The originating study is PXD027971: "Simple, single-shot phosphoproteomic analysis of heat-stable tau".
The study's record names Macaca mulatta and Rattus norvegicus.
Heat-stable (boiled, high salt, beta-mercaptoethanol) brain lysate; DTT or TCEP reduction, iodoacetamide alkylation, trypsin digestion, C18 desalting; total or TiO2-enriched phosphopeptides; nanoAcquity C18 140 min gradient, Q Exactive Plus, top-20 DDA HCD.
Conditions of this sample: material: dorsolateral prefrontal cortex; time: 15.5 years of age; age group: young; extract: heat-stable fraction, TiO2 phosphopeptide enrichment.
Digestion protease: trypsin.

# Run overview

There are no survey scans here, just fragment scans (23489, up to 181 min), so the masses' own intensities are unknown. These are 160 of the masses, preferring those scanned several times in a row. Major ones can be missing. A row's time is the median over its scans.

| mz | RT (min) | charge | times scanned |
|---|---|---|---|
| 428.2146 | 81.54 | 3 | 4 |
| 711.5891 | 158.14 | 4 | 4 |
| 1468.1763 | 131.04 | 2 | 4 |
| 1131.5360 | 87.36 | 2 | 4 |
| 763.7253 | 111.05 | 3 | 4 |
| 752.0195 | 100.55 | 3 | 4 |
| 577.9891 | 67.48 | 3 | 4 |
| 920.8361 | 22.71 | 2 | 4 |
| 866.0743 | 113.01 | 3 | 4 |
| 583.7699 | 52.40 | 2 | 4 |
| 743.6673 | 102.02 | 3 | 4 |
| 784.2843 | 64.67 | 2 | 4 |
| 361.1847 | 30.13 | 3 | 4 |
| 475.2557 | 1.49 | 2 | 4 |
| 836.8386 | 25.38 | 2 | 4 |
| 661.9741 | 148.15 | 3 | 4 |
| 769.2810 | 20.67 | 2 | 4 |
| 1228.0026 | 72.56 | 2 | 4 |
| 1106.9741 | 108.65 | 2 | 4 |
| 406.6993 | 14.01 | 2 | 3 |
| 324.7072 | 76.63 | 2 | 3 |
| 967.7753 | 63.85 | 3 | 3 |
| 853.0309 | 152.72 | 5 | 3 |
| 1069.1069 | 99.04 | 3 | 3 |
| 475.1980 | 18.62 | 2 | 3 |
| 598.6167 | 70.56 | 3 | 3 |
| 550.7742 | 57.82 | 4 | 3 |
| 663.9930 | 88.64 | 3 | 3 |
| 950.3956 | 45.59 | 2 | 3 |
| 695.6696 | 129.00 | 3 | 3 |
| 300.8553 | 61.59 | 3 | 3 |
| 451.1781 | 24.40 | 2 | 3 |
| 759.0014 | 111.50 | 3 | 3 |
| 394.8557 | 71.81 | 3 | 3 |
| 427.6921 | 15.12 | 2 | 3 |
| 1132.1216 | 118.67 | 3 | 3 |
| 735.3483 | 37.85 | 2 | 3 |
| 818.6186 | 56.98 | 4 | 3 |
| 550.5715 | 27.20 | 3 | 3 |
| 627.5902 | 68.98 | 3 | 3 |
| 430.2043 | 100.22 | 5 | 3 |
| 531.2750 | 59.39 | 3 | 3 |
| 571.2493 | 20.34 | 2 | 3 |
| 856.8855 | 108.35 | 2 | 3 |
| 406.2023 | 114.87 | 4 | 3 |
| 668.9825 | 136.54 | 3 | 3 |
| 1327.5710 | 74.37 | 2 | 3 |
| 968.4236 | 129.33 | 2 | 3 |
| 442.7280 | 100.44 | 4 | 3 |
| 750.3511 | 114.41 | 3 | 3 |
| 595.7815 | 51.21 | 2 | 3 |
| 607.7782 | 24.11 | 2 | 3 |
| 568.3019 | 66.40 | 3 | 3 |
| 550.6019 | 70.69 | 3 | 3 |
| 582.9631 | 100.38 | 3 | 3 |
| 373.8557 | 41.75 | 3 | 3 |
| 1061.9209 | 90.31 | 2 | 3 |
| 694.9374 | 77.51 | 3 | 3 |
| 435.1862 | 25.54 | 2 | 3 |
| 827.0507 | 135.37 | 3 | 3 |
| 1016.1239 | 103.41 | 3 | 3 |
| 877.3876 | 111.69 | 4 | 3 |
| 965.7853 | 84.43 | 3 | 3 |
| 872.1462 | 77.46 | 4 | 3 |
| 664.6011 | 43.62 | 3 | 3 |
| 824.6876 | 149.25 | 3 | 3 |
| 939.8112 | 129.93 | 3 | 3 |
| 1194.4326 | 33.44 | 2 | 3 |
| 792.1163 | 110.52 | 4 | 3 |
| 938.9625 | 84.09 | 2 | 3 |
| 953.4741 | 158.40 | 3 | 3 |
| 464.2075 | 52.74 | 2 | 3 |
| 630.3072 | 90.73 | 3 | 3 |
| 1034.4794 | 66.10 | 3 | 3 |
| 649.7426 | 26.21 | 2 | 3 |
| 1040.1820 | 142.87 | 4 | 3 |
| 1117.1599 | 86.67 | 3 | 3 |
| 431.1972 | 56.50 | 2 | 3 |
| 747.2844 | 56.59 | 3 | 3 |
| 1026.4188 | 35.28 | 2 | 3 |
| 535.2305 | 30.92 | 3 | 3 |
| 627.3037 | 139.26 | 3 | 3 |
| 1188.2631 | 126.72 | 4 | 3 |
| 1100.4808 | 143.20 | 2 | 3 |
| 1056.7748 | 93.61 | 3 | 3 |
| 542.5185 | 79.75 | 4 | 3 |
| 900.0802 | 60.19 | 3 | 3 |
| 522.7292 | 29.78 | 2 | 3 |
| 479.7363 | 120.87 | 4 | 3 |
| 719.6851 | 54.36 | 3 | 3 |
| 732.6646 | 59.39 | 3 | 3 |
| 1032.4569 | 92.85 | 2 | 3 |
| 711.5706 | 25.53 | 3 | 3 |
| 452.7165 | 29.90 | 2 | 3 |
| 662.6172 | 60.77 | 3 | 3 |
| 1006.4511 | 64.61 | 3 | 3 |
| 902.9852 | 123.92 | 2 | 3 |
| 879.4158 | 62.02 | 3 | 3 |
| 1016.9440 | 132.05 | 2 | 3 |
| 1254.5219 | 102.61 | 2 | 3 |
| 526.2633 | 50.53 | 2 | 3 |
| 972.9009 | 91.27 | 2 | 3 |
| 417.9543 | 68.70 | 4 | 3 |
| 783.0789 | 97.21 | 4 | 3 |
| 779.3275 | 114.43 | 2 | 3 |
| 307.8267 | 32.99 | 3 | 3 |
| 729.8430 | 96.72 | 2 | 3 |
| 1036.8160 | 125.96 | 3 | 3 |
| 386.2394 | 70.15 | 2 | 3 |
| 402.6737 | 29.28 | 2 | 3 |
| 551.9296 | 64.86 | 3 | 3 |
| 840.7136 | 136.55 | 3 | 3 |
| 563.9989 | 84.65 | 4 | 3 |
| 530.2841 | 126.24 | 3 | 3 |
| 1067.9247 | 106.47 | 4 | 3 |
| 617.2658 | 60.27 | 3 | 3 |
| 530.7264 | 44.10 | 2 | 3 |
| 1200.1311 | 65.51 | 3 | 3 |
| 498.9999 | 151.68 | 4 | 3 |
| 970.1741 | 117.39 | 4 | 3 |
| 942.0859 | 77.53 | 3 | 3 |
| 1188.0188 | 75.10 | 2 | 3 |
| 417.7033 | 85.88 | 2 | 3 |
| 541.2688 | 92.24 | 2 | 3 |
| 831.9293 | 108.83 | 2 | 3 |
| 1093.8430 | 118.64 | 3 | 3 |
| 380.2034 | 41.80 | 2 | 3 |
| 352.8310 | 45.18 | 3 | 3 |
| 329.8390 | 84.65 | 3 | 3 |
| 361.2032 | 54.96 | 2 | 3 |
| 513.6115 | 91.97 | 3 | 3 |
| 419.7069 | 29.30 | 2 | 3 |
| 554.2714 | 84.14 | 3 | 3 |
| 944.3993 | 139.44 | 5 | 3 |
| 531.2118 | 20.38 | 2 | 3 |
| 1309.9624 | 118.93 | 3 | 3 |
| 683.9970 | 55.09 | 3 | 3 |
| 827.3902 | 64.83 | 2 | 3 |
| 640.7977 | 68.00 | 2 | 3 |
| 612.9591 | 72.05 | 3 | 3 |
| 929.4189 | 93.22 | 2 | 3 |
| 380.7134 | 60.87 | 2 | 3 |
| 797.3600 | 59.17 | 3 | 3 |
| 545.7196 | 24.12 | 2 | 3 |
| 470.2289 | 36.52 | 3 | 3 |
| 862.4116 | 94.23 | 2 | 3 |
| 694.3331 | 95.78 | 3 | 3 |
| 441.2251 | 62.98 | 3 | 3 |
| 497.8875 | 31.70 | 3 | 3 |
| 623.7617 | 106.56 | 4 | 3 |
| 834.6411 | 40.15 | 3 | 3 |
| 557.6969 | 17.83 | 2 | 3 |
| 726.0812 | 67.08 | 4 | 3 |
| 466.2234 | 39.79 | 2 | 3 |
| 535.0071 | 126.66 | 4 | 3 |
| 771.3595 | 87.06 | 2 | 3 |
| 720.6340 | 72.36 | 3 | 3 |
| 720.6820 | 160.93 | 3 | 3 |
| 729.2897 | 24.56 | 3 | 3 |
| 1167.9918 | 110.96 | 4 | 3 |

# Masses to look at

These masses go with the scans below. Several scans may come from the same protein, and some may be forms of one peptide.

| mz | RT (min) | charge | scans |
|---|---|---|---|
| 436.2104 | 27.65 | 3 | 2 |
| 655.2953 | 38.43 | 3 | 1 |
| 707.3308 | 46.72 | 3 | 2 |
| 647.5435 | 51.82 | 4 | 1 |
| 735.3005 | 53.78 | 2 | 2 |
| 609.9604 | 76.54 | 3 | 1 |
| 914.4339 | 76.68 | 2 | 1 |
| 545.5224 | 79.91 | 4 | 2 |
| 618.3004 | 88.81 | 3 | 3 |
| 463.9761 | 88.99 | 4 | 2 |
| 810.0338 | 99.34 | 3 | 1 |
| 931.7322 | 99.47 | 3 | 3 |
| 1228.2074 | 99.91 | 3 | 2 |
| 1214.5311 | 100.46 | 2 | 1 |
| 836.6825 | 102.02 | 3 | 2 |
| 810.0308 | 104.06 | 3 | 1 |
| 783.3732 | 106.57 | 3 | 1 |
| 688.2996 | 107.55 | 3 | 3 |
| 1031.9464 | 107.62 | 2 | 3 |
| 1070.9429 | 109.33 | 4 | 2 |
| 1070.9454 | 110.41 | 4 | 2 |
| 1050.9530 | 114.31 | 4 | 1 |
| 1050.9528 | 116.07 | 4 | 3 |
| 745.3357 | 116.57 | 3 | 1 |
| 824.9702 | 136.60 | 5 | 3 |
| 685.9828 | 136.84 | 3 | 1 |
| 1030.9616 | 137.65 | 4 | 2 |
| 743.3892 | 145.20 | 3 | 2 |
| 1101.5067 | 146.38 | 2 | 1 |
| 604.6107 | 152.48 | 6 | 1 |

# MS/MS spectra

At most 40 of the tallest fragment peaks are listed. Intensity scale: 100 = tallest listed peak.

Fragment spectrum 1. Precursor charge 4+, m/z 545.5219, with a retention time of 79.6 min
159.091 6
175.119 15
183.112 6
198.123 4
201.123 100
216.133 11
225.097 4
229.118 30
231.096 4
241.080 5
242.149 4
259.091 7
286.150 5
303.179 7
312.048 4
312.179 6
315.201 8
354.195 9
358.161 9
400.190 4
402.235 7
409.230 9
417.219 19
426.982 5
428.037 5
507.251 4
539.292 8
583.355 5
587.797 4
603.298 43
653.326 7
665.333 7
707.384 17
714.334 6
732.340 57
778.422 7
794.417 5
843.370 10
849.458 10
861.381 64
Explained peaks:
y3 +PAK	315.201
y4 +S	402.235
y5 +H	539.292
y7 +PA	707.384
y7^2	354.195
y8 +S	794.417
b2 +SK	216.133
y2-NH3	201.123
b2-H2O	198.123
b11-H3PO4^2	587.797
Putative IDs:
  SKSQQQLHS[Phospho]PALSPAHSPAK, 55%
  SKS[Phospho]QQQLHSPALSPAHSPAK, 15%
  S[Phospho]KSQQQLHSPALSPAHSPAK, 10%
The site of the modification is ambiguous.
Source protein: Bassoon presynaptic cytomatrix protein (BSN, F7G7A7)

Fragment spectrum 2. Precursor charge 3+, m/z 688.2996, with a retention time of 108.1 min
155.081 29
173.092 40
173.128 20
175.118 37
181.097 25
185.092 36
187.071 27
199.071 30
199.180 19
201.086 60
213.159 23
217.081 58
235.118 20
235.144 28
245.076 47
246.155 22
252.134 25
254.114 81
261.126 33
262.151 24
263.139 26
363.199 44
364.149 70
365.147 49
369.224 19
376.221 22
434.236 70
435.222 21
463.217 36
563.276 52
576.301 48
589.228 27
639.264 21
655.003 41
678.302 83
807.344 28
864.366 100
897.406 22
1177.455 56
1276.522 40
Explained peaks:
y1 +R	175.118
y2 +S	262.151
y3 +T	363.199
y4 +A	434.236
y5 +E	563.276
y6 +D	678.302
y7 +E	807.344
y8 +G	864.366
b2 +AE	201.086
b3 +Y	364.149
b4 +V	463.217
b5 +L	576.301
y11-H3PO4	1177.455
y11-H3PO4^2	589.228
y12-H3PO4	1276.522
a2	173.092
a4	435.222
internal EG	187.071
internal VL	213.159
internal ED-CO	217.081
internal YV-CO	235.144
internal ED	245.076
internal YV	263.139
internal YVL	376.221
Putative IDs:
  AEYVLIVDS[Phospho]EGEDEATSR, 99%
Source protein: Muscular LMNA interacting protein (MLIP, F7EI76)

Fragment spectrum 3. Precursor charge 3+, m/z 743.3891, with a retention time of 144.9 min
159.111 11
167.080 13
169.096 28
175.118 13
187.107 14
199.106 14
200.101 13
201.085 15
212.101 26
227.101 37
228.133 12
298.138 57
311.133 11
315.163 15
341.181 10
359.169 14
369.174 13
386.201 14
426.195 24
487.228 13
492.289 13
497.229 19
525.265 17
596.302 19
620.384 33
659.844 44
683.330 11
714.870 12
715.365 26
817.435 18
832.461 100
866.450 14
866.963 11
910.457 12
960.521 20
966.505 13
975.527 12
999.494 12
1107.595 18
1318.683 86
Explained peaks: no assignments
Putative IDs: not identified

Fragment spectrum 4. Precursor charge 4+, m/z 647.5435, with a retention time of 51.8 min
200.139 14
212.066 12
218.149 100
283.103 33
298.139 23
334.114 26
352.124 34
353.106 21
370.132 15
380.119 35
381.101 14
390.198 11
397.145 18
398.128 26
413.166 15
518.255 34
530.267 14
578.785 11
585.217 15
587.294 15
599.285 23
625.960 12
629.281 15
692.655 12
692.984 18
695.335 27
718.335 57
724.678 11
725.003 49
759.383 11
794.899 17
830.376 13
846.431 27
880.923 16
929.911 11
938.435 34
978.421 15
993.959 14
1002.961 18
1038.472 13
Explained peaks: no assignments
Putative IDs: none found

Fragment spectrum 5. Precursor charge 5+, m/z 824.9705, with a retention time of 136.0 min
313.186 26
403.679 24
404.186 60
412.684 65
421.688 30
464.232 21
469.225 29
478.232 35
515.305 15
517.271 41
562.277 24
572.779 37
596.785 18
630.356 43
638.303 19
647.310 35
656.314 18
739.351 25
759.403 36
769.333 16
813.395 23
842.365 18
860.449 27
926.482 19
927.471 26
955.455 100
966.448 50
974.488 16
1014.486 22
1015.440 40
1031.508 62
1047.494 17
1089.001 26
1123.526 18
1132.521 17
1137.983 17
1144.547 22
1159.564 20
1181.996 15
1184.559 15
Explained peaks:
y4	515.305
y6 +SS[Phospho]	769.333
y18^2	1015.440
y21^2 +GTS	1137.983
b8	842.365
b8^2	421.688
b9 +L	955.455
b9^2	478.232
b11^2 +PA	562.277
b13^2 +ST	656.314
y18-H3PO4^2	966.448
y21-H3PO4^2	1089.001
y22-H3PO4^2	1132.521
b8-H2O^2	412.684
b9-H2O^2	469.225
b12-H2O^2	596.785
b13-H2O^2	647.310
b15-H2O^2	739.351
Putative IDs:
  SRGEHSSTLPASTPSYTSGTSPTSLSSLEEDSDSS[Phospho]PSRR, 35%
  SRGEHSSTLPASTPSYTSGTSPTSLSSLEEDSDS[Phospho]SPSRR, 10%
The site of the modification is ambiguous.
Source protein: Bassoon presynaptic cytomatrix protein (BSN, F7G7A7), if the peptide is right

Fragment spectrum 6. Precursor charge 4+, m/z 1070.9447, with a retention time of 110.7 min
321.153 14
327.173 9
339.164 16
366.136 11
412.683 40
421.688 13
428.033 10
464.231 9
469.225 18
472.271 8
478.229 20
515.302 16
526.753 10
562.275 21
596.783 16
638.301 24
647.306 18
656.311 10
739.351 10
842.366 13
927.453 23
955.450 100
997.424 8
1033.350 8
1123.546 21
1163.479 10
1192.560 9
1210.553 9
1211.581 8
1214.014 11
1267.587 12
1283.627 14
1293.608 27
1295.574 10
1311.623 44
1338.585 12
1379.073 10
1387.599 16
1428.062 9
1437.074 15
Explained peaks: no assignments
Putative IDs: no reliable match

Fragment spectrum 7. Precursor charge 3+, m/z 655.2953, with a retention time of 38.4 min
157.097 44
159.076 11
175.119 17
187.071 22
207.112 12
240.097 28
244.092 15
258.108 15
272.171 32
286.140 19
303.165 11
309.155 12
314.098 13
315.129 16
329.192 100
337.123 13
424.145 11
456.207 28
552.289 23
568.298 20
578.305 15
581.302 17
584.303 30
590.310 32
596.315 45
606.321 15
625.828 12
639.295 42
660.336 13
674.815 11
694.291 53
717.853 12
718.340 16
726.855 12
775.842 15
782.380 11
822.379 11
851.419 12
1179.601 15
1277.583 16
Explained peaks:
y1 +R	175.119
y3 +PG	329.192
y6 +PTS[Phospho]	694.291
y7 +K	822.379
y11	1277.583
y11^2	639.295
y12^2 +A	674.815
y13^2 +S	718.340
y14^2 +D	775.842
b2 +VG	157.097
b3 +E	286.140
y6-H3PO4	596.315
y11-H3PO4	1179.601
y11-H3PO4^2	590.310
y12-H3PO4^2	625.828
y14-H3PO4^2	726.855
internal SA	159.076
internal GE	187.071
internal EQ-H2O	240.097
internal QD	244.092
internal EQ	258.108
internal GEQ	315.129
internal PTQE	456.207
internal PTQEK	584.303
Putative IDs:
  VGEQDSAPTQEKPTS[Phospho]PGR, 90%
  VGEQDSAPTQEKPT[Phospho]SPGR, 5%
The site of the modification is ambiguous.
Source protein: Sorbin and SH3 domain containing 1 (SORBS1, A0A5F8AKS6)

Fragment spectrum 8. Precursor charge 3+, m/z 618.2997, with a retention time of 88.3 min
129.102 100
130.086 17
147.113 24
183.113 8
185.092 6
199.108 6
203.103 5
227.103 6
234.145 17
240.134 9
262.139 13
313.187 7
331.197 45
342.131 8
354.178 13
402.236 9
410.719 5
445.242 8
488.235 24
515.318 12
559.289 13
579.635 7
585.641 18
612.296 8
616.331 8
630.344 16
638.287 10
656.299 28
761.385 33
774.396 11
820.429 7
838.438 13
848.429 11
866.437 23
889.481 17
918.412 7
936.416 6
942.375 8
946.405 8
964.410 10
Explained peaks:
y1 +K	147.113
y2 +S	234.145
y3 +P	331.197
y4 +A	402.236
y5 +L	515.318
y6 +D	630.344
y7 +M	761.385
y8 +K	889.481
y8^2	445.242
b8	964.410
y1-H2O	129.102
y1-NH3	130.086
y3-H2O	313.187
b3-H2O	342.131
b6-H3PO4	656.299
b8-H3PO4	866.437
b8-H2O	946.405
a2	203.103
a8	936.416
parent-H3PO4^3	585.641
parent-H2O^3	612.296
internal PS	185.092
Putative IDs:
  ETERAS[Phospho]PIKMDLAPSK, 90%
  ET[Phospho]ERASPIKMDLAPSK, 10%
The site of the modification is ambiguous.
Source protein: Microtubule-associated protein (MAP4, F7BEU8)

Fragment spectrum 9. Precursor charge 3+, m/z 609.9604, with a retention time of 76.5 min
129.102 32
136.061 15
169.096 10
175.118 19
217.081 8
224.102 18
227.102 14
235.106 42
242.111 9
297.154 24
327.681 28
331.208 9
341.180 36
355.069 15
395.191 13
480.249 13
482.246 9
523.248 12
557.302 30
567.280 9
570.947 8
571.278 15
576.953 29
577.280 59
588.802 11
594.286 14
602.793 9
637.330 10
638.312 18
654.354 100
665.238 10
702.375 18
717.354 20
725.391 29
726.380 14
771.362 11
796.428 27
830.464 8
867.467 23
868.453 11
Explained peaks:
y1 +R	175.118
y3 +VG	331.208
y5 +PE	557.302
y6 +P	654.354
y6^2	327.681
y7 +A	725.391
y8 +A	796.428
y9 +A	867.467
y6-NH3	637.330
y13-NH3^2	638.312
b3-H3PO4	242.111
b4-H3PO4	341.180
b6-H3PO4	567.280
internal PA	169.096
internal PE	227.102
internal PAQ	297.154
internal PEPA	395.191
internal PEPAQ	523.248
internal PEPAQA	594.286
Putative IDs:
  ATS[Phospho]VPEPAQAAAPPEVGR, 65%
  AT[Phospho]SVPEPAQAAAPPEVGR, 30%
The site of the modification is ambiguous.
Source protein: Bassoon presynaptic cytomatrix protein (BSN, F7G7A7)

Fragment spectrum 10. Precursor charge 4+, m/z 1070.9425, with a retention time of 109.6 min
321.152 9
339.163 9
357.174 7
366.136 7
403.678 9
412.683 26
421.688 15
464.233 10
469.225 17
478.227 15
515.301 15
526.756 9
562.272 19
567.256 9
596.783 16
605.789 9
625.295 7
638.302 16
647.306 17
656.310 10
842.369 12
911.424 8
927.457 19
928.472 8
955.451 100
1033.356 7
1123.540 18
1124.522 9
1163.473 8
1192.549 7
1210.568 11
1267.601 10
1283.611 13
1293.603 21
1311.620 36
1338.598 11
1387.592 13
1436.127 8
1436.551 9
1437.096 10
Explained peaks: no assignments
Putative IDs: not identified

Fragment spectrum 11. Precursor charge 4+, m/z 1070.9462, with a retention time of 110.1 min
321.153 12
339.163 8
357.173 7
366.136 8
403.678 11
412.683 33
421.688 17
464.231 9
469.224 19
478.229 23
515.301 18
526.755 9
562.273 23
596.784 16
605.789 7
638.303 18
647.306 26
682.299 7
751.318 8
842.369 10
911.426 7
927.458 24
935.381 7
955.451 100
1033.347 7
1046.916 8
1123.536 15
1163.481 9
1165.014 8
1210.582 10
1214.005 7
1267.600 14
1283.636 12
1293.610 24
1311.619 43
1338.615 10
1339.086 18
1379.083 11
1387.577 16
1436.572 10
Explained peaks: no assignments
Putative IDs: unknown

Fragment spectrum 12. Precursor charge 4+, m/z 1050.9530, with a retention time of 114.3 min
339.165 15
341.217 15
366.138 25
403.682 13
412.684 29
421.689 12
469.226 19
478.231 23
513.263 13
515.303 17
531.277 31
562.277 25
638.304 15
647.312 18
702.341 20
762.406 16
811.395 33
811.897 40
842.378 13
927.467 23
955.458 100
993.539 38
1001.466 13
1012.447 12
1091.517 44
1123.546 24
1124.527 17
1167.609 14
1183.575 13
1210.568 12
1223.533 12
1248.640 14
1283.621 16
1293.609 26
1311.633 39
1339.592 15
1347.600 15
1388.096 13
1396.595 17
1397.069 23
Explained peaks:
y4	515.303
y25^2	1397.069
b8	842.378
b8^2	421.689
b9 +L	955.458
b9^2	478.231
b11 +PA	1123.546
b11^2	562.277
b12 +S	1210.568
b13 +T	1311.633
y26-H3PO4^2	1396.595
b8-H2O^2	412.684
b9-H2O^2	469.226
b13-H2O	1293.609
b13-H2O^2	647.312
a9	927.467
Putative IDs:
  SRGEHSSTLPASTPSYTSGTS[Phospho]PTSLSSLEEDSDS[Phospho]SPSRR, 15%
  SRGEHSSTLPASTPSYTSGTSPTSLSSLEEDSDS[Phospho]S[Phospho]PSRR, 5%
  SRGEHSSTLPASTPS[Phospho]YTSGTSPTSLSSLEEDSDS[Phospho]SPSRR, 5%
The site of the modification is ambiguous.
Source protein: Bassoon presynaptic cytomatrix protein (BSN, F7G7A7), if the peptide is right

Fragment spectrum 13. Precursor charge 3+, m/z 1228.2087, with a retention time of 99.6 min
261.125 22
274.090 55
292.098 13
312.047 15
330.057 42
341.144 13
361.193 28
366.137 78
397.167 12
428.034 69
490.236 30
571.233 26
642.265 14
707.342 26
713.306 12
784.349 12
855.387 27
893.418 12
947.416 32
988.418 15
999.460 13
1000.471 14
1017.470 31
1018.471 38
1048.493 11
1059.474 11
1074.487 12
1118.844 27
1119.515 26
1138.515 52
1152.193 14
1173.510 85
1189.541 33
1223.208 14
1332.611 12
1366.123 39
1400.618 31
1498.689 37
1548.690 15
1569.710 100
Explained peaks:
y2 +WR	361.193
y3 +E	490.236
y8	947.416
y10 +PE	1173.510
y14	1569.710
y20^2	1138.515
y24^2	1366.123
y18-NH3^2	1017.470
y25-H3PO4^2	1400.618
y27-H3PO4^2	1498.689
b4-H2O	397.167
b6-H2O	571.233
internal PQHESK	707.342
Putative IDs:
  ETPSSSPVS[Phospho]PQETPQHESKPGLEPEPSSADEWR, 85%
Source protein: Sorbin and SH3 domain containing 1 (SORBS1, A0A5F8AKS6)

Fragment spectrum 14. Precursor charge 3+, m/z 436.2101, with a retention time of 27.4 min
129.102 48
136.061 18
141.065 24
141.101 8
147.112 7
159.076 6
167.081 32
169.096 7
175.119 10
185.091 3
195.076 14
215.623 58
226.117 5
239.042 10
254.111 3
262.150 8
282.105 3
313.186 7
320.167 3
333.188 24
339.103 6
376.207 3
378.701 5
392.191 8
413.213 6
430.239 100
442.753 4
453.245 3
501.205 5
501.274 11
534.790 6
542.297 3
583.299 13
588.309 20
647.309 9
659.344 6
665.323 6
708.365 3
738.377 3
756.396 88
Explained peaks:
y1 +R	175.119
y2 +S	262.150
y3 +A	333.188
y4 +P	430.239
y4^2	215.623
y5 +A	501.274
y6 +S	588.309
y7 +A	659.344
y8 +P	756.396
y8^2	378.701
y9^2 +K	442.753
y11^2 +PS	534.790
b2 +AS[Phospho]	239.042
y4-NH3	413.213
b2-H3PO4	141.065
b5-H3PO4	453.245
b8-H3PO4	708.365
internal PA-CO	141.101
internal AS	159.076
internal PS-H2O	167.081
internal PA	169.096
internal PS	185.091
internal PSK	313.186
Putative IDs:
  AS[Phospho]PSKPASAPASR, 98%
Source protein: Microtubule-associated protein (MAP4, F7BEU8)

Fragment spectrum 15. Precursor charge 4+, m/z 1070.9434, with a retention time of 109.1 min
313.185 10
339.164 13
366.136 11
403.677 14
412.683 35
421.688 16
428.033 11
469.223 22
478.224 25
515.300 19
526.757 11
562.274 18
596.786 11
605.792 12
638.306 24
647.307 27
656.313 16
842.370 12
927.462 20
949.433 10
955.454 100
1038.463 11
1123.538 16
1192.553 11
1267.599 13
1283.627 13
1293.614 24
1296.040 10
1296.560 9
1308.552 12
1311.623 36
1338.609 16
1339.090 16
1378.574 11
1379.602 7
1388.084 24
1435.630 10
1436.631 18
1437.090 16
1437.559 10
Explained peaks: no assignments
Putative IDs: not identified

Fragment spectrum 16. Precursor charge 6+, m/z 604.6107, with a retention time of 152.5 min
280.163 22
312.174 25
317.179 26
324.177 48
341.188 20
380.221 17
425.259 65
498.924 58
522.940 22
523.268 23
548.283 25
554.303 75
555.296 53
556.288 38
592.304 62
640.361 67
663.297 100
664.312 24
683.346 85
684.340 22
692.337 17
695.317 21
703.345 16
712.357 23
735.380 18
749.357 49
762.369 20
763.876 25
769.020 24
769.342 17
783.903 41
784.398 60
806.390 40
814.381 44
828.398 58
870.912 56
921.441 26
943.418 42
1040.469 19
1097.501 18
Explained peaks:
y2 +HR	312.174
y3 +L	425.259
y4 +E	554.303
y5 +E	683.346
y6 +M	814.381
y7 +E	943.418
y13^2	806.390
y14^2 +E	870.912
y15^2 +T	921.441
b3 +SKT	317.179
b7	712.357
y19-H3PO4^2	1097.501
b7-NH3	695.317
Putative IDs:
  SKTPPSNLS[Phospho]PIEDAS[Phospho]PTEELRQAAEMEELHR, 85%
Source protein: Bassoon presynaptic cytomatrix protein (BSN, F7G7A7)

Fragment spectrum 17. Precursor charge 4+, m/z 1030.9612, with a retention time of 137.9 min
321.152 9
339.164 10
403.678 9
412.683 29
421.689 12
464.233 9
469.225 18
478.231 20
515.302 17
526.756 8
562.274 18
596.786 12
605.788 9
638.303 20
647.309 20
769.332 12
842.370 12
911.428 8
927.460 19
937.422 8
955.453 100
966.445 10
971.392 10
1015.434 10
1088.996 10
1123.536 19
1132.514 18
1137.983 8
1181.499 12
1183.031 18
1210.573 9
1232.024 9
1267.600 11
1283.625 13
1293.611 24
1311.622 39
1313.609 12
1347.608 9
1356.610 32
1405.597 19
Explained peaks:
y4	515.302
y6 +SS[Phospho]	769.332
y8 +SD	971.392
y18^2	1015.434
y21^2 +GTS	1137.983
y22^2 +S	1181.499
y23^2 +T	1232.024
y26^2 +PSY	1405.597
b8	842.370
b8^2	421.689
b9 +L	955.453
b9^2	478.231
b10^2 +P	526.756
b11 +A	1123.536
b11^2	562.274
b12 +S	1210.573
b12^2	605.788
b13 +T	1311.622
y18-H3PO4^2	966.445
y21-H3PO4^2	1088.996
y22-H3PO4^2	1132.514
y23-H3PO4^2	1183.031
y26-H3PO4^2	1356.610
b8-H2O^2	412.683
b9-H2O^2	469.225
b12-H2O^2	596.786
b13-H2O	1293.611
b13-H2O^2	647.309
a9	927.460
a13	1283.625
Putative IDs:
  SRGEHSSTLPASTPSYTSGTSPTSLSSLEEDSDSS[Phospho]PSRR, 70%
  SRGEHSSTLPASTPSYTSGTSPTSLSSLEEDSDS[Phospho]SPSRR, 10%
The site of the modification is ambiguous.
Source protein: Bassoon presynaptic cytomatrix protein (BSN, F7G7A7)

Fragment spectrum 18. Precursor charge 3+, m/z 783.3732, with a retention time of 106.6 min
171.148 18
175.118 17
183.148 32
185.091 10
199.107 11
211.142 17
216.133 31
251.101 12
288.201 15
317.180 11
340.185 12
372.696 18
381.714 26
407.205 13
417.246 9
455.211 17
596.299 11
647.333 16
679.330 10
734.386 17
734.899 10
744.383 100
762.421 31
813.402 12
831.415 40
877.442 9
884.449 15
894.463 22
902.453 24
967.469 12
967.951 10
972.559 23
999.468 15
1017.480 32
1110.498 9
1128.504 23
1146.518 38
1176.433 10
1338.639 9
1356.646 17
Explained peaks:
y1 +R	175.118
y2 +L	288.201
y3 +E	417.246
y5 +TE	647.333
y6 +P	744.383
y6^2	372.696
y7 +S	831.415
y8 +A	902.453
y9 +D	1017.480
y10 +E	1146.518
y12 +PI	1356.646
b2 +SK	216.133
b3 +T	317.180
y7-H2O	813.402
y7-H2O^2	407.205
y8-H2O	884.449
y9-H2O	999.468
y10-H2O	1128.504
y12-H2O	1338.639
y18-H3PO4^2	967.469
b2-NH3	199.107
b9-H3PO4	894.463
internal PI-CO	183.148
internal PS	185.091
internal PI	211.142
internal PIE	340.185
internal PIED	455.211
Putative IDs:
  SKTPPSNLS[Phospho]PIEDASPTEELR, 85%
  SKTPPS[Phospho]NLSPIEDASPTEELR, 15%
The site of the modification is ambiguous.
Source protein: Bassoon presynaptic cytomatrix protein (BSN, F7G7A7)

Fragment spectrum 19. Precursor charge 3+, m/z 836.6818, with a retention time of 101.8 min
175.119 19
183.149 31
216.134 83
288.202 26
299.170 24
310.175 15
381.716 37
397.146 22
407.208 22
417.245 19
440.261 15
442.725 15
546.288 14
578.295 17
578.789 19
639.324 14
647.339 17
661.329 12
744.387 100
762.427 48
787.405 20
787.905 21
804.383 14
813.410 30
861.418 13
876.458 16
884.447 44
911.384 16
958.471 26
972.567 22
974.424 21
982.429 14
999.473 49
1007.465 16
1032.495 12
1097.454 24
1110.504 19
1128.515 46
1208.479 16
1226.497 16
Explained peaks:
y1 +R	175.119
y4 +PPA	440.261
y7 +PPQ	762.427
y7^2	381.716
y9 +PL	972.567
Putative IDs:
  HDYVEDS[Phospho]SEGGLS[Phospho]PLPPQPPAR, 25%
  HDYVEDSS[Phospho]EGGLS[Phospho]PLPPQPPAR, 25%
  HDY[Phospho]VEDSSEGGLS[Phospho]PLPPQPPAR, 5%
The site of the modification is ambiguous.
Source protein: Bassoon presynaptic cytomatrix protein (BSN, F7G7A7), if the peptide is right

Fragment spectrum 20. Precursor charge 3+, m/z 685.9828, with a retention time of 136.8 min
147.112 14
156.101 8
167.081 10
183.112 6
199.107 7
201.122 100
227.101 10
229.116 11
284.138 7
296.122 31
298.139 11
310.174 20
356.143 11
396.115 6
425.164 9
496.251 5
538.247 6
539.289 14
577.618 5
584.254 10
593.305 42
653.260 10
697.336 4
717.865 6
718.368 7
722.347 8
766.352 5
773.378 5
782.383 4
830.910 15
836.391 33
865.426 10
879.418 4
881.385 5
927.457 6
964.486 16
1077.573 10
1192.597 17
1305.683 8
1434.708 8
Explained peaks:
y1 +K	147.112
y2 +Y	310.174
y3 +W	496.251
y4 +P	593.305
y5 +E	722.347
y6 +N	836.391
y7 +K	964.486
y8 +L	1077.573
y8^2	539.289
y9 +D	1192.597
y10 +I	1305.683
y11 +E	1434.708
y11^2	717.865
y12^2 +E	782.383
y13^2 +P	830.910
b2 +DI	229.116
b3 +S[Phospho]	396.115
y12-H2O^2	773.378
y14-H3PO4^2	865.426
b3-H3PO4	298.139
b7-H3PO4	766.352
b8-H3PO4	881.385
a2	201.122
internal PE-CO	199.107
internal PE	227.101
internal PW	284.138
internal PEE	356.143
internal PEEID	584.254
internal PEEIDL	697.336
y11^2 iso1	718.368
Putative IDs:
  DIS[Phospho]PEEIDLKNEPWYK, 99%
Source protein: Sorbin and SH3 domain containing 1 (SORBS1, A0A5F8AKS6)

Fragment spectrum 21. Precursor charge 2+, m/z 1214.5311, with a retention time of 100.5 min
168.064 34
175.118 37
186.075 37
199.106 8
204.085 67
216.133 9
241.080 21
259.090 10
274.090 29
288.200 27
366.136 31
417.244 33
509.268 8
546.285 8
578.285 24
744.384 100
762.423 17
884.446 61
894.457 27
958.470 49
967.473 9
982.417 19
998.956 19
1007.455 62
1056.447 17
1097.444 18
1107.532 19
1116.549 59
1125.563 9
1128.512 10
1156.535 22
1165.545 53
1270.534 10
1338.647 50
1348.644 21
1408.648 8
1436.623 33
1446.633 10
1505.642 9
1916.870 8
Against scan 18, the neutral mass is about 79.95 Da heavier. Shared peaks include that scan's b2, y1, y2, y3 and y6. Shifted by that mass: scan 18's y8 to 982.417, y9 to 1097.444, y12 to 1436.623.
Explained peaks:
y1 +R	175.118
y2 +L	288.200
y3 +E	417.244
y4 +E	546.285
y6 +PT	744.384
y8 +AS[Phospho]	982.417
y9 +D	1097.444
y12 +PIE	1436.623
y18^2	1056.447
b2 +SK	216.133
b13	1446.633
y8-H3PO4	884.446
y10-H3PO4	1128.512
y12-H3PO4	1338.647
y13-H3PO4	1505.642
y18-H3PO4^2	1007.455
b2-NH3	199.106
b9-H3PO4	894.457
parent-H3PO4^2	1165.545
internal EE-H2O	241.080
internal EE	259.090
internal PPSNL	509.268
Putative IDs:
  SKTPPSNLS[Phospho]PIEDAS[Phospho]PTEELR, 85%
Source protein: Bassoon presynaptic cytomatrix protein (BSN, F7G7A7)

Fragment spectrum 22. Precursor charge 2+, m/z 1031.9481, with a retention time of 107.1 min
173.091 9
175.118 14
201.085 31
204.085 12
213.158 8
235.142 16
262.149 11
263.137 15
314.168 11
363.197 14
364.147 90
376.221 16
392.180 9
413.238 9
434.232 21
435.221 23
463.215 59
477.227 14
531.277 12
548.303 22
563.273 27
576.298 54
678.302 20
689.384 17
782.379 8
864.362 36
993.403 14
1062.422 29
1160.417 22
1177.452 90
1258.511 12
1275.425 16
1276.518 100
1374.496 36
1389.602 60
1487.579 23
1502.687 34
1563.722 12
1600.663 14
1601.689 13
The same neutral mass as scan 2, at another charge. The peaks in common include that scan's b5, y1, y2, y3, y4, y5, y6 and y8.
Explained peaks:
y1 +R	175.118
y2 +S	262.149
y3 +T	363.197
y4 +A	434.232
y5 +E	563.273
y6 +D	678.302
y8 +GE	864.362
y9 +E	993.403
y11 +DS[Phospho]	1275.425
y12 +V	1374.496
y13 +I	1487.579
y14 +L	1600.663
b2 +AE	201.085
b3 +Y	364.147
b4 +V	463.215
b5 +L	576.298
b6 +I	689.384
y10-H3PO4	1062.422
y11-H3PO4	1177.452
y12-H3PO4	1276.518
y13-H3PO4	1389.602
y14-H3PO4	1502.687
a2	173.091
a4	435.221
a5	548.303
internal VL	213.158
internal YV-CO	235.142
internal YV	263.137
internal YVL	376.221
internal EYV	392.180
Putative IDs:
  AEYVLIVDS[Phospho]EGEDEATSR, 99%
Source protein: Muscular LMNA interacting protein (MLIP, F7EI76)

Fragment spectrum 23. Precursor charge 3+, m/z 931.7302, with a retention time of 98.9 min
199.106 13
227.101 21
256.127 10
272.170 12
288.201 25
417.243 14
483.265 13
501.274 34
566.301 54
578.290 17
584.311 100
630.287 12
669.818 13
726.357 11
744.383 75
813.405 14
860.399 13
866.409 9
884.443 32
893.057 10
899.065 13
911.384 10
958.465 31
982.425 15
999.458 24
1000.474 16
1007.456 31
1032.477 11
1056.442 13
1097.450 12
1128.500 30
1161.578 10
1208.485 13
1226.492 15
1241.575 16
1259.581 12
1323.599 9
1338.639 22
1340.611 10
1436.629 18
Relative to scan 21, this peptide measures about 365.12 Da heavier. The peaks in common include that scan's y2, y3, y6, y8, y9, y12 and y18^2.
Explained peaks:
y2 +LR	288.201
y3 +E	417.243
y6 +PTE	744.383
y7 +S[Phospho]	911.384
y8 +A	982.425
y9 +D	1097.450
y10 +E	1226.492
y12 +PI	1436.629
y18^2	1056.442
b4	501.274
y7-H3PO4	813.405
y8-H3PO4	884.443
y9-H3PO4	999.458
y10-H3PO4	1128.500
y10-H2O	1208.485
y12-H3PO4	1338.639
y12-H3PO4^2	669.818
y18-H3PO4^2	1007.456
b4-H2O	483.265
b5-H3PO4	584.311
b11-H3PO4	1259.581
b11-H3PO4^2	630.287
parent-H3PO4^3	899.065
internal PT	199.106
Putative IDs:
  ERSKT[Phospho]PPSNLS[Phospho]PIEDAS[Phospho]PTEELR, 70%
  ERS[Phospho]KTPPSNLS[Phospho]PIEDAS[Phospho]PTEELR, 5%
  ERSKT[Phospho]PPS[Phospho]NLSPIEDAS[Phospho]PTEELR, 5%
The site of the modification is ambiguous.
Source protein: Bassoon presynaptic cytomatrix protein (BSN, F7G7A7)

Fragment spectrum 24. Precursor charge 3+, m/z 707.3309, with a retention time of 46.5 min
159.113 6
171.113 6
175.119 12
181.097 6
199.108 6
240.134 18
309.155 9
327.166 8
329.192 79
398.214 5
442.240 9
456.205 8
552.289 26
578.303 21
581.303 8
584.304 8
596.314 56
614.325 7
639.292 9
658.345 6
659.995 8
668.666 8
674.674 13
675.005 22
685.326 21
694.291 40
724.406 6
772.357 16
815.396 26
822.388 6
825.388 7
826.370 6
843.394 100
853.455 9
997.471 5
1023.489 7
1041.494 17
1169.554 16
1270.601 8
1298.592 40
Against scan 7, the neutral mass is about 156.11 Da heavier. Shared peaks include scan 7's y1, y3, y6, y7 and y11^2. Shifted by that mass: that scan's b3 to 442.240 (b4 here).
Explained peaks:
y1 +R	175.119
y3 +PG	329.192
y6 +PTS[Phospho]	694.291
y7 +K	822.388
y11^2	639.292
b4	442.240
b6 +QD	685.326
b7 +S	772.357
b8 +A	843.394
b10 +PT	1041.494
b11 +Q	1169.554
b12 +E	1298.592
y4-H3PO4	398.214
y6-H3PO4	596.314
y7-H3PO4	724.406
y8-H3PO4	853.455
b5-H2O	552.289
b8-H2O	825.388
b8-NH3	826.370
b10-H2O	1023.489
a8	815.396
a12	1270.601
parent-H3PO4^3	674.674
internal PT-CO	171.113
internal PT-H2O	181.097
internal PT	199.108
internal PTQ-H2O	309.155
internal PTQ	327.166
internal PTQE	456.205
internal PTQEK	584.304
parent-H3PO4^3 iso1	675.005
Putative IDs:
  RVGEQDSAPTQEKPTS[Phospho]PGR, 98%
Source protein: Sorbin and SH3 domain containing 1 (SORBS1, A0A5F8AKS6)

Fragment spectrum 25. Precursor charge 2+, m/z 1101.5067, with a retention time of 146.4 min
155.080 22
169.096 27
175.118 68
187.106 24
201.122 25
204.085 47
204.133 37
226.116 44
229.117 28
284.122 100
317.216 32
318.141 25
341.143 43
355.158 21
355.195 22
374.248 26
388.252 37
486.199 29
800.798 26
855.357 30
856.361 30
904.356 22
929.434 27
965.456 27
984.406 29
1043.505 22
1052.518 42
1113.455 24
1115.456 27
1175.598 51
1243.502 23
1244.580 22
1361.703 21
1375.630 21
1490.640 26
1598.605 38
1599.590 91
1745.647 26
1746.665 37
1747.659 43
Explained peaks:
y2 +GK	204.133
y3 +L	317.216
y4 +A	388.252
y9	965.456
y11 +PL	1175.598
b2 +EV	229.117
y2-NH3	187.106
b4-H2O	355.158
b9-H3PO4	929.434
a2	201.122
parent-H3PO4^2	1052.518
Putative IDs:
  EVGSLKDMS[Phospho]PLSETEMALGK, 80%
  EVGS[Phospho]LKDMSPLSETEMALGK, 5%
The site of the modification is ambiguous.
Source protein: Microtubule-associated protein (MAP4, F7BEU8)

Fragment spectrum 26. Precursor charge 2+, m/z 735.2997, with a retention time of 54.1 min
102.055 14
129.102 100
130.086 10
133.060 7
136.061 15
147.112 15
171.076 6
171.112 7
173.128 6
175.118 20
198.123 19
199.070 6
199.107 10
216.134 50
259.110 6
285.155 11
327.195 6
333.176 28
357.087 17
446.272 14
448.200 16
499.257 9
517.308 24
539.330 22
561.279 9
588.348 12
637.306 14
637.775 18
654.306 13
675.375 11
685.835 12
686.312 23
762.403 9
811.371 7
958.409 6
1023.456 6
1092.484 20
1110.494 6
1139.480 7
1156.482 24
Explained peaks:
y1 +K	147.112
y3 +GE	333.176
y4 +D	448.200
y5 +I	561.279
y7 +SY	811.371
y8 +M[Oxidation]	958.409
b2 +SK	216.134
y1-H2O	129.102
y1-NH3	130.086
y9-CH4SO	1023.456
y10-H3PO4	1156.482
b2-H2O	198.123
b2-NH3	199.107
b3-H3PO4	285.155
parent-H3PO4^2	686.312
E immonium	102.055
Putative IDs:
  SKS[Phospho]EM[Oxidation]SYIDGEK, 98%
Source protein: Sorbin and SH3 domain containing 1 (SORBS1, A0A5F8AKS6)

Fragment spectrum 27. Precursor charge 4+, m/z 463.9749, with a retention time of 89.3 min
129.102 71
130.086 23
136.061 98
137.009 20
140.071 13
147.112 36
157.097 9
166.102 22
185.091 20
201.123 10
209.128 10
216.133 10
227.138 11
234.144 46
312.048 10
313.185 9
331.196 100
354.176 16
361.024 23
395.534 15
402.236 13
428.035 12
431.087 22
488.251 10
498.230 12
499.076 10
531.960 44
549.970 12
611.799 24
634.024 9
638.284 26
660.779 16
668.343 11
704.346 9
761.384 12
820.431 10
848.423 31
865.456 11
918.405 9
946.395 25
The same neutral mass as scan 8, at another charge. Shared peaks include that scan's y1, y2, y3, y4 and y7.
Explained peaks:
y1 +K	147.112
y2 +S	234.144
y3 +P	331.196
y3^2	166.102
y4 +A	402.236
y7 +MDL	761.384
y1-H2O	129.102
y1-NH3	130.086
y2-H2O	216.133
y3-H2O	313.185
y3-H2O^2	157.097
b4-H2O	498.230
b8-H2O	946.395
b11-H2O^2	660.779
internal IKMD	488.251
Putative IDs:
  ETERAS[Phospho]PIKMDLAPSK, 85%
  ET[Phospho]ERASPIKMDLAPSK, 5%
The site of the modification is ambiguous.
Source protein: Microtubule-associated protein (MAP4, F7BEU8)

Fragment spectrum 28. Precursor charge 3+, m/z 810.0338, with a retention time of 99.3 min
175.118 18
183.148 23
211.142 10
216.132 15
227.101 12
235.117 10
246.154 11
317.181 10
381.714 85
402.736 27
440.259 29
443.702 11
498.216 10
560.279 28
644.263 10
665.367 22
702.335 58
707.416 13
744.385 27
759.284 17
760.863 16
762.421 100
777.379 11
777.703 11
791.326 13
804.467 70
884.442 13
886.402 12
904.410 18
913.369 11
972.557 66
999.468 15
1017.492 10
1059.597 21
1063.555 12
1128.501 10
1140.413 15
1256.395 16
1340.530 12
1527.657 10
Explained peaks:
y1 +R	175.118
y2 +A	246.154
y4 +PP	440.259
y6 +PQ	665.367
y7 +P	762.421
y7^2	381.714
y9 +PL	972.557
y10 +S	1059.597
b5	644.263
b6 +D	759.284
b11	1256.395
internal PL-CO	183.148
internal PL	211.142
Putative IDs:
  HDYVEDS[Phospho]SEGGLSPLPPQPPAR, 45%
  HDYVEDSS[Phospho]EGGLSPLPPQPPAR, 40%
The site of the modification is ambiguous.
Source protein: Bassoon presynaptic cytomatrix protein (BSN, F7G7A7)

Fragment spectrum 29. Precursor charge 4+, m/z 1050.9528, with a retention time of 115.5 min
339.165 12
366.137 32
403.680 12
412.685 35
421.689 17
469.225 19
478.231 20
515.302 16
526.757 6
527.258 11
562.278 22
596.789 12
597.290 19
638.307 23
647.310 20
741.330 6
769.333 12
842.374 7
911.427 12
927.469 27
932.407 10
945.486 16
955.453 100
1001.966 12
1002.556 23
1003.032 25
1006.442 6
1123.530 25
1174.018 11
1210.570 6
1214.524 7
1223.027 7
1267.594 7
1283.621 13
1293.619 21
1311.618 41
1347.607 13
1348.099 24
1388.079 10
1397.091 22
Explained peaks:
y4	515.302
y6 +SS[Phospho]	769.333
b7	741.330
b8 +T	842.374
b8^2	421.689
b9 +L	955.453
b9^2	478.231
b10^2 +P	526.757
b11 +A	1123.530
b11^2	562.278
b12 +S	1210.570
b13 +T	1311.618
y18-H2O^2	1006.442
y23-H3PO4^2	1223.027
b8-H2O^2	412.685
b9-H2O^2	469.225
b12-H2O^2	596.789
b13-H2O	1293.619
b13-H2O^2	647.310
a13	1283.621
Putative IDs:
  SRGEHSSTLPASTPSYTS[Phospho]GTSPTSLSSLEEDSDSS[Phospho]PSRR, 20%
  SRGEHSSTLPASTPSYTSGTS[Phospho]PTSLSSLEEDSDS[Phospho]SPSRR, 10%
  SRGEHSSTLPASTPSYTS[Phospho]GTS[Phospho]PTSLSSLEEDSDSSPSRR, 5%
  SRGEHSSTLPASTPSYTSGTSPTS[Phospho]LSSLEEDSDS[Phospho]SPSRR, 5%
The site of the modification is ambiguous.
Source protein: Bassoon presynaptic cytomatrix protein (BSN, F7G7A7), if the peptide is right

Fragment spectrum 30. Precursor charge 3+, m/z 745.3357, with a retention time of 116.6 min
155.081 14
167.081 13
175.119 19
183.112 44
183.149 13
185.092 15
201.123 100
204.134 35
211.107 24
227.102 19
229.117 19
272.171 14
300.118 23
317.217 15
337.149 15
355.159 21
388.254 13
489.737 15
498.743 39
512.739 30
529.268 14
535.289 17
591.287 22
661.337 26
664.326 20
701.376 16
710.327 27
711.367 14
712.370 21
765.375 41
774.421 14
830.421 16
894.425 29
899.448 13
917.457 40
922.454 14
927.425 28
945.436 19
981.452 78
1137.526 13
Explained peaks:
y2 +GK	204.134
y3 +L	317.217
y4 +A	388.254
y5 +M[Oxidation]	535.289
y6 +E	664.326
y7 +T	765.375
y8 +E	894.425
y9 +S	981.452
b2 +EV	229.117
y7-CH4SO	701.376
y8-CH4SO	830.421
y9-CH4SO	917.457
b2-H2O	211.107
b4-H2O	355.159
b7-H2O	711.367
b9-H3PO4	945.436
a2	201.123
Putative IDs:
  EVGSLKDM[Oxidation]S[Phospho]PLSETEM[Oxidation]ALGK, 75%
  EVGS[Phospho]LKDM[Oxidation]SPLSETEM[Oxidation]ALGK, 25%
The site of the modification is ambiguous.
Source protein: Microtubule-associated protein (MAP4, F7BEU8)

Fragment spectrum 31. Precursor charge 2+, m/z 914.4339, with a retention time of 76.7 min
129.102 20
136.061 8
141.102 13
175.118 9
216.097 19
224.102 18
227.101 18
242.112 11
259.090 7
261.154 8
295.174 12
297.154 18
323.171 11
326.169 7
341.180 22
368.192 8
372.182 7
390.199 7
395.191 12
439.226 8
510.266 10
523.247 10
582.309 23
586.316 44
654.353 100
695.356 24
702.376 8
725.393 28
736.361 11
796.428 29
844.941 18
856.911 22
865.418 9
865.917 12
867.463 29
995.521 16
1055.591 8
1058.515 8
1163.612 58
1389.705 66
Explained peaks:
y1 +R	175.118
y6	654.353
y7 +A	725.393
y8 +A	796.428
y9 +A	867.463
y10 +Q	995.521
y12 +PA	1163.612
y12^2	582.309
y14 +PE	1389.705
y14^2	695.356
b3-H3PO4	242.112
b4-H3PO4	341.180
internal PE	227.101
internal PAQ	297.154
internal VPE	326.169
internal PAQA	368.192
internal PEPA	395.191
internal PAQAA	439.226
internal PAQAAA	510.266
internal PEPAQ	523.247
Putative IDs:
  ATS[Phospho]VPEPAQAAAPPEVGR, 55%
  AT[Phospho]SVPEPAQAAAPPEVGR, 45%
The site of the modification is ambiguous.
Source protein: Bassoon presynaptic cytomatrix protein (BSN, F7G7A7)

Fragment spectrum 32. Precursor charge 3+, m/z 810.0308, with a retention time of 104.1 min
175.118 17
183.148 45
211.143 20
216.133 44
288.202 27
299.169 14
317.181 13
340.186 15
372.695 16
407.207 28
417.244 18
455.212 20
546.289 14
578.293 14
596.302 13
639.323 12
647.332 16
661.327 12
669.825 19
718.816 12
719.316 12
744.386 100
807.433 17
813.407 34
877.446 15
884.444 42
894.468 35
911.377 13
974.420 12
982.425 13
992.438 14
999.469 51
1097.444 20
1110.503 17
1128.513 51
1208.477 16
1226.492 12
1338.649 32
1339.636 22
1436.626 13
Same neutral mass as scan 21, in a different charge state, but 4 min later. A modification may sit on another residue here, which would move the fragments between the two sites. Recurring here: scan 21's y1, y2, y3, y4, y6, y8, y9 and y12.
Explained peaks:
y1 +R	175.118
y2 +L	288.202
y3 +E	417.244
y4 +E	546.289
y5 +T	647.332
y6 +P	744.386
y6^2	372.695
y7 +S[Phospho]	911.377
y8 +A	982.425
y9 +D	1097.444
y10 +E	1226.492
y12 +PI	1436.626
y12^2	718.816
b2 +SK	216.133
b3 +T	317.181
b9	992.438
y7-H3PO4	813.407
y7-H3PO4^2	407.207
y8-H3PO4	884.444
y9-H3PO4	999.469
y10-H3PO4	1128.513
y10-H2O	1208.477
y12-H3PO4	1338.649
y12-H3PO4^2	669.825
b3-H2O	299.169
b8-H3PO4	807.433
b9-H3PO4	894.468
b9-H2O	974.420
internal PI-CO	183.148
internal PI	211.143
internal PIE	340.186
internal PIED	455.212
y12^2 iso1	719.316
Putative IDs:
  SKTPPS[Phospho]NLSPIEDAS[Phospho]PTEELR, 85%
  SKT[Phospho]PPSNLSPIEDAS[Phospho]PTEELR, 10%
The site of the modification is ambiguous.
Source protein: Bassoon presynaptic cytomatrix protein (BSN, F7G7A7)

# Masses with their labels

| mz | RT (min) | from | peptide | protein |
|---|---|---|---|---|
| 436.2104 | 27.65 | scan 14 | AS[Phospho]PSKPASAPASR | MAP4 |
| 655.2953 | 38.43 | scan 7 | VGEQDSAPTQEKPTS[Phospho]PGR (site uncertain) | SORBS1 |
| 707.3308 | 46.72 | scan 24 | RVGEQDSAPTQEKPTS[Phospho]PGR | SORBS1 |
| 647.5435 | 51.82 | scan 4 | unknown | - |
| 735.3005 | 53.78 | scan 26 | SKS[Phospho]EM[Oxidation]SYIDGEK | SORBS1 |
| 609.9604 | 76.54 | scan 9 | ATS[Phospho]VPEPAQAAAPPEVGR (site uncertain) | BSN |
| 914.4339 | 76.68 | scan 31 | ATS[Phospho]VPEPAQAAAPPEVGR (site uncertain) | BSN |
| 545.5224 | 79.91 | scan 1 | SKSQQQLHS[Phospho]PALSPAHSPAK (site uncertain) | BSN |
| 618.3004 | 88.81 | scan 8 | ETERAS[Phospho]PIKMDLAPSK (site uncertain) | MAP4 |
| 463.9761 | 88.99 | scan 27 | ETERAS[Phospho]PIKMDLAPSK (site uncertain) | MAP4 |
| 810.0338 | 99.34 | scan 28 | HDYVEDS[Phospho]SEGGLSPLPPQPPAR (site uncertain) | BSN |
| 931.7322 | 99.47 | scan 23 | ERSKT[Phospho]PPSNLS[Phospho]PIEDAS[Phospho]PTEELR (site uncertain) | BSN |
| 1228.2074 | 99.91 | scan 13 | ETPSSSPVS[Phospho]PQETPQHESKPGLEPEPSSADEWR | SORBS1 |
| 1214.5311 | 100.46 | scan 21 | SKTPPSNLS[Phospho]PIEDAS[Phospho]PTEELR | BSN |
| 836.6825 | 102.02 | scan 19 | HDYVEDS[Phospho]SEGGLS[Phospho]PLPPQPPAR (only a guess) | BSN, if the peptide is right |
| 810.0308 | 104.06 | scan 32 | SKTPPS[Phospho]NLSPIEDAS[Phospho]PTEELR (site uncertain) | BSN |
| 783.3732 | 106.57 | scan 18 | SKTPPSNLS[Phospho]PIEDASPTEELR (site uncertain) | BSN |
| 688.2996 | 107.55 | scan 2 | AEYVLIVDS[Phospho]EGEDEATSR | MLIP |
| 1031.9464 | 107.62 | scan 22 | AEYVLIVDS[Phospho]EGEDEATSR | MLIP |
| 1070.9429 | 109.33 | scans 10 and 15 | unknown | - |
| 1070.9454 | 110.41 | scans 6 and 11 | unknown | - |
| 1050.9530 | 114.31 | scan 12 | SRGEHSSTLPASTPSYTSGTS[Phospho]PTSLSSLEEDSDS[Phospho]SPSRR (only a guess) | BSN, if the peptide is right |
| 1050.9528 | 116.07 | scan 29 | SRGEHSSTLPASTPSYTS[Phospho]GTSPTSLSSLEEDSDSS[Phospho]PSRR (only a guess) | BSN, if the peptide is right |
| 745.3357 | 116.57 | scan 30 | EVGSLKDM[Oxidation]S[Phospho]PLSETEM[Oxidation]ALGK (site uncertain) | MAP4 |
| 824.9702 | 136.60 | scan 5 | SRGEHSSTLPASTPSYTSGTSPTSLSSLEEDSDSS[Phospho]PSRR (only a guess) | BSN, if the peptide is right |
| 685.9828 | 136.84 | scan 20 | DIS[Phospho]PEEIDLKNEPWYK | SORBS1 |
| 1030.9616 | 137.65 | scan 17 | SRGEHSSTLPASTPSYTSGTSPTSLSSLEEDSDSS[Phospho]PSRR (site uncertain) | BSN |
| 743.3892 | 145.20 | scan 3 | unknown | - |
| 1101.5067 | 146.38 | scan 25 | EVGSLKDMS[Phospho]PLSETEMALGK (site uncertain) | MAP4 |
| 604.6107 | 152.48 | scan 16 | SKTPPSNLS[Phospho]PIEDAS[Phospho]PTEELRQAAEMEELHR | BSN |

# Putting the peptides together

- Scans 1, 9, 16, 17, 18, 21, 23, 28, 31 and 32: 7 peptides of Bassoon presynaptic cytomatrix protein (BSN, F7G7A7). These scans cover residues 15-34, 63-80, 592-613, 755-793 and 868-900 of its 3722 residues. Scans 5, 12, 19 and 29 may belong here too.
- Scans 7, 13, 20, 24 and 26: 5 peptides of Sorbin and SH3 domain containing 1 (SORBS1, A0A5F8AKS6). These scans cover residues 81-113, 212-230, 356-367 and 431-446 of its 1404 residues.
- Scans 8, 14, 25, 27 and 30: 3 peptides of Microtubule-associated protein (MAP4, F7BEU8). These scans cover residues 362-377, 482-501 and 1914-1926 of its 2279 residues.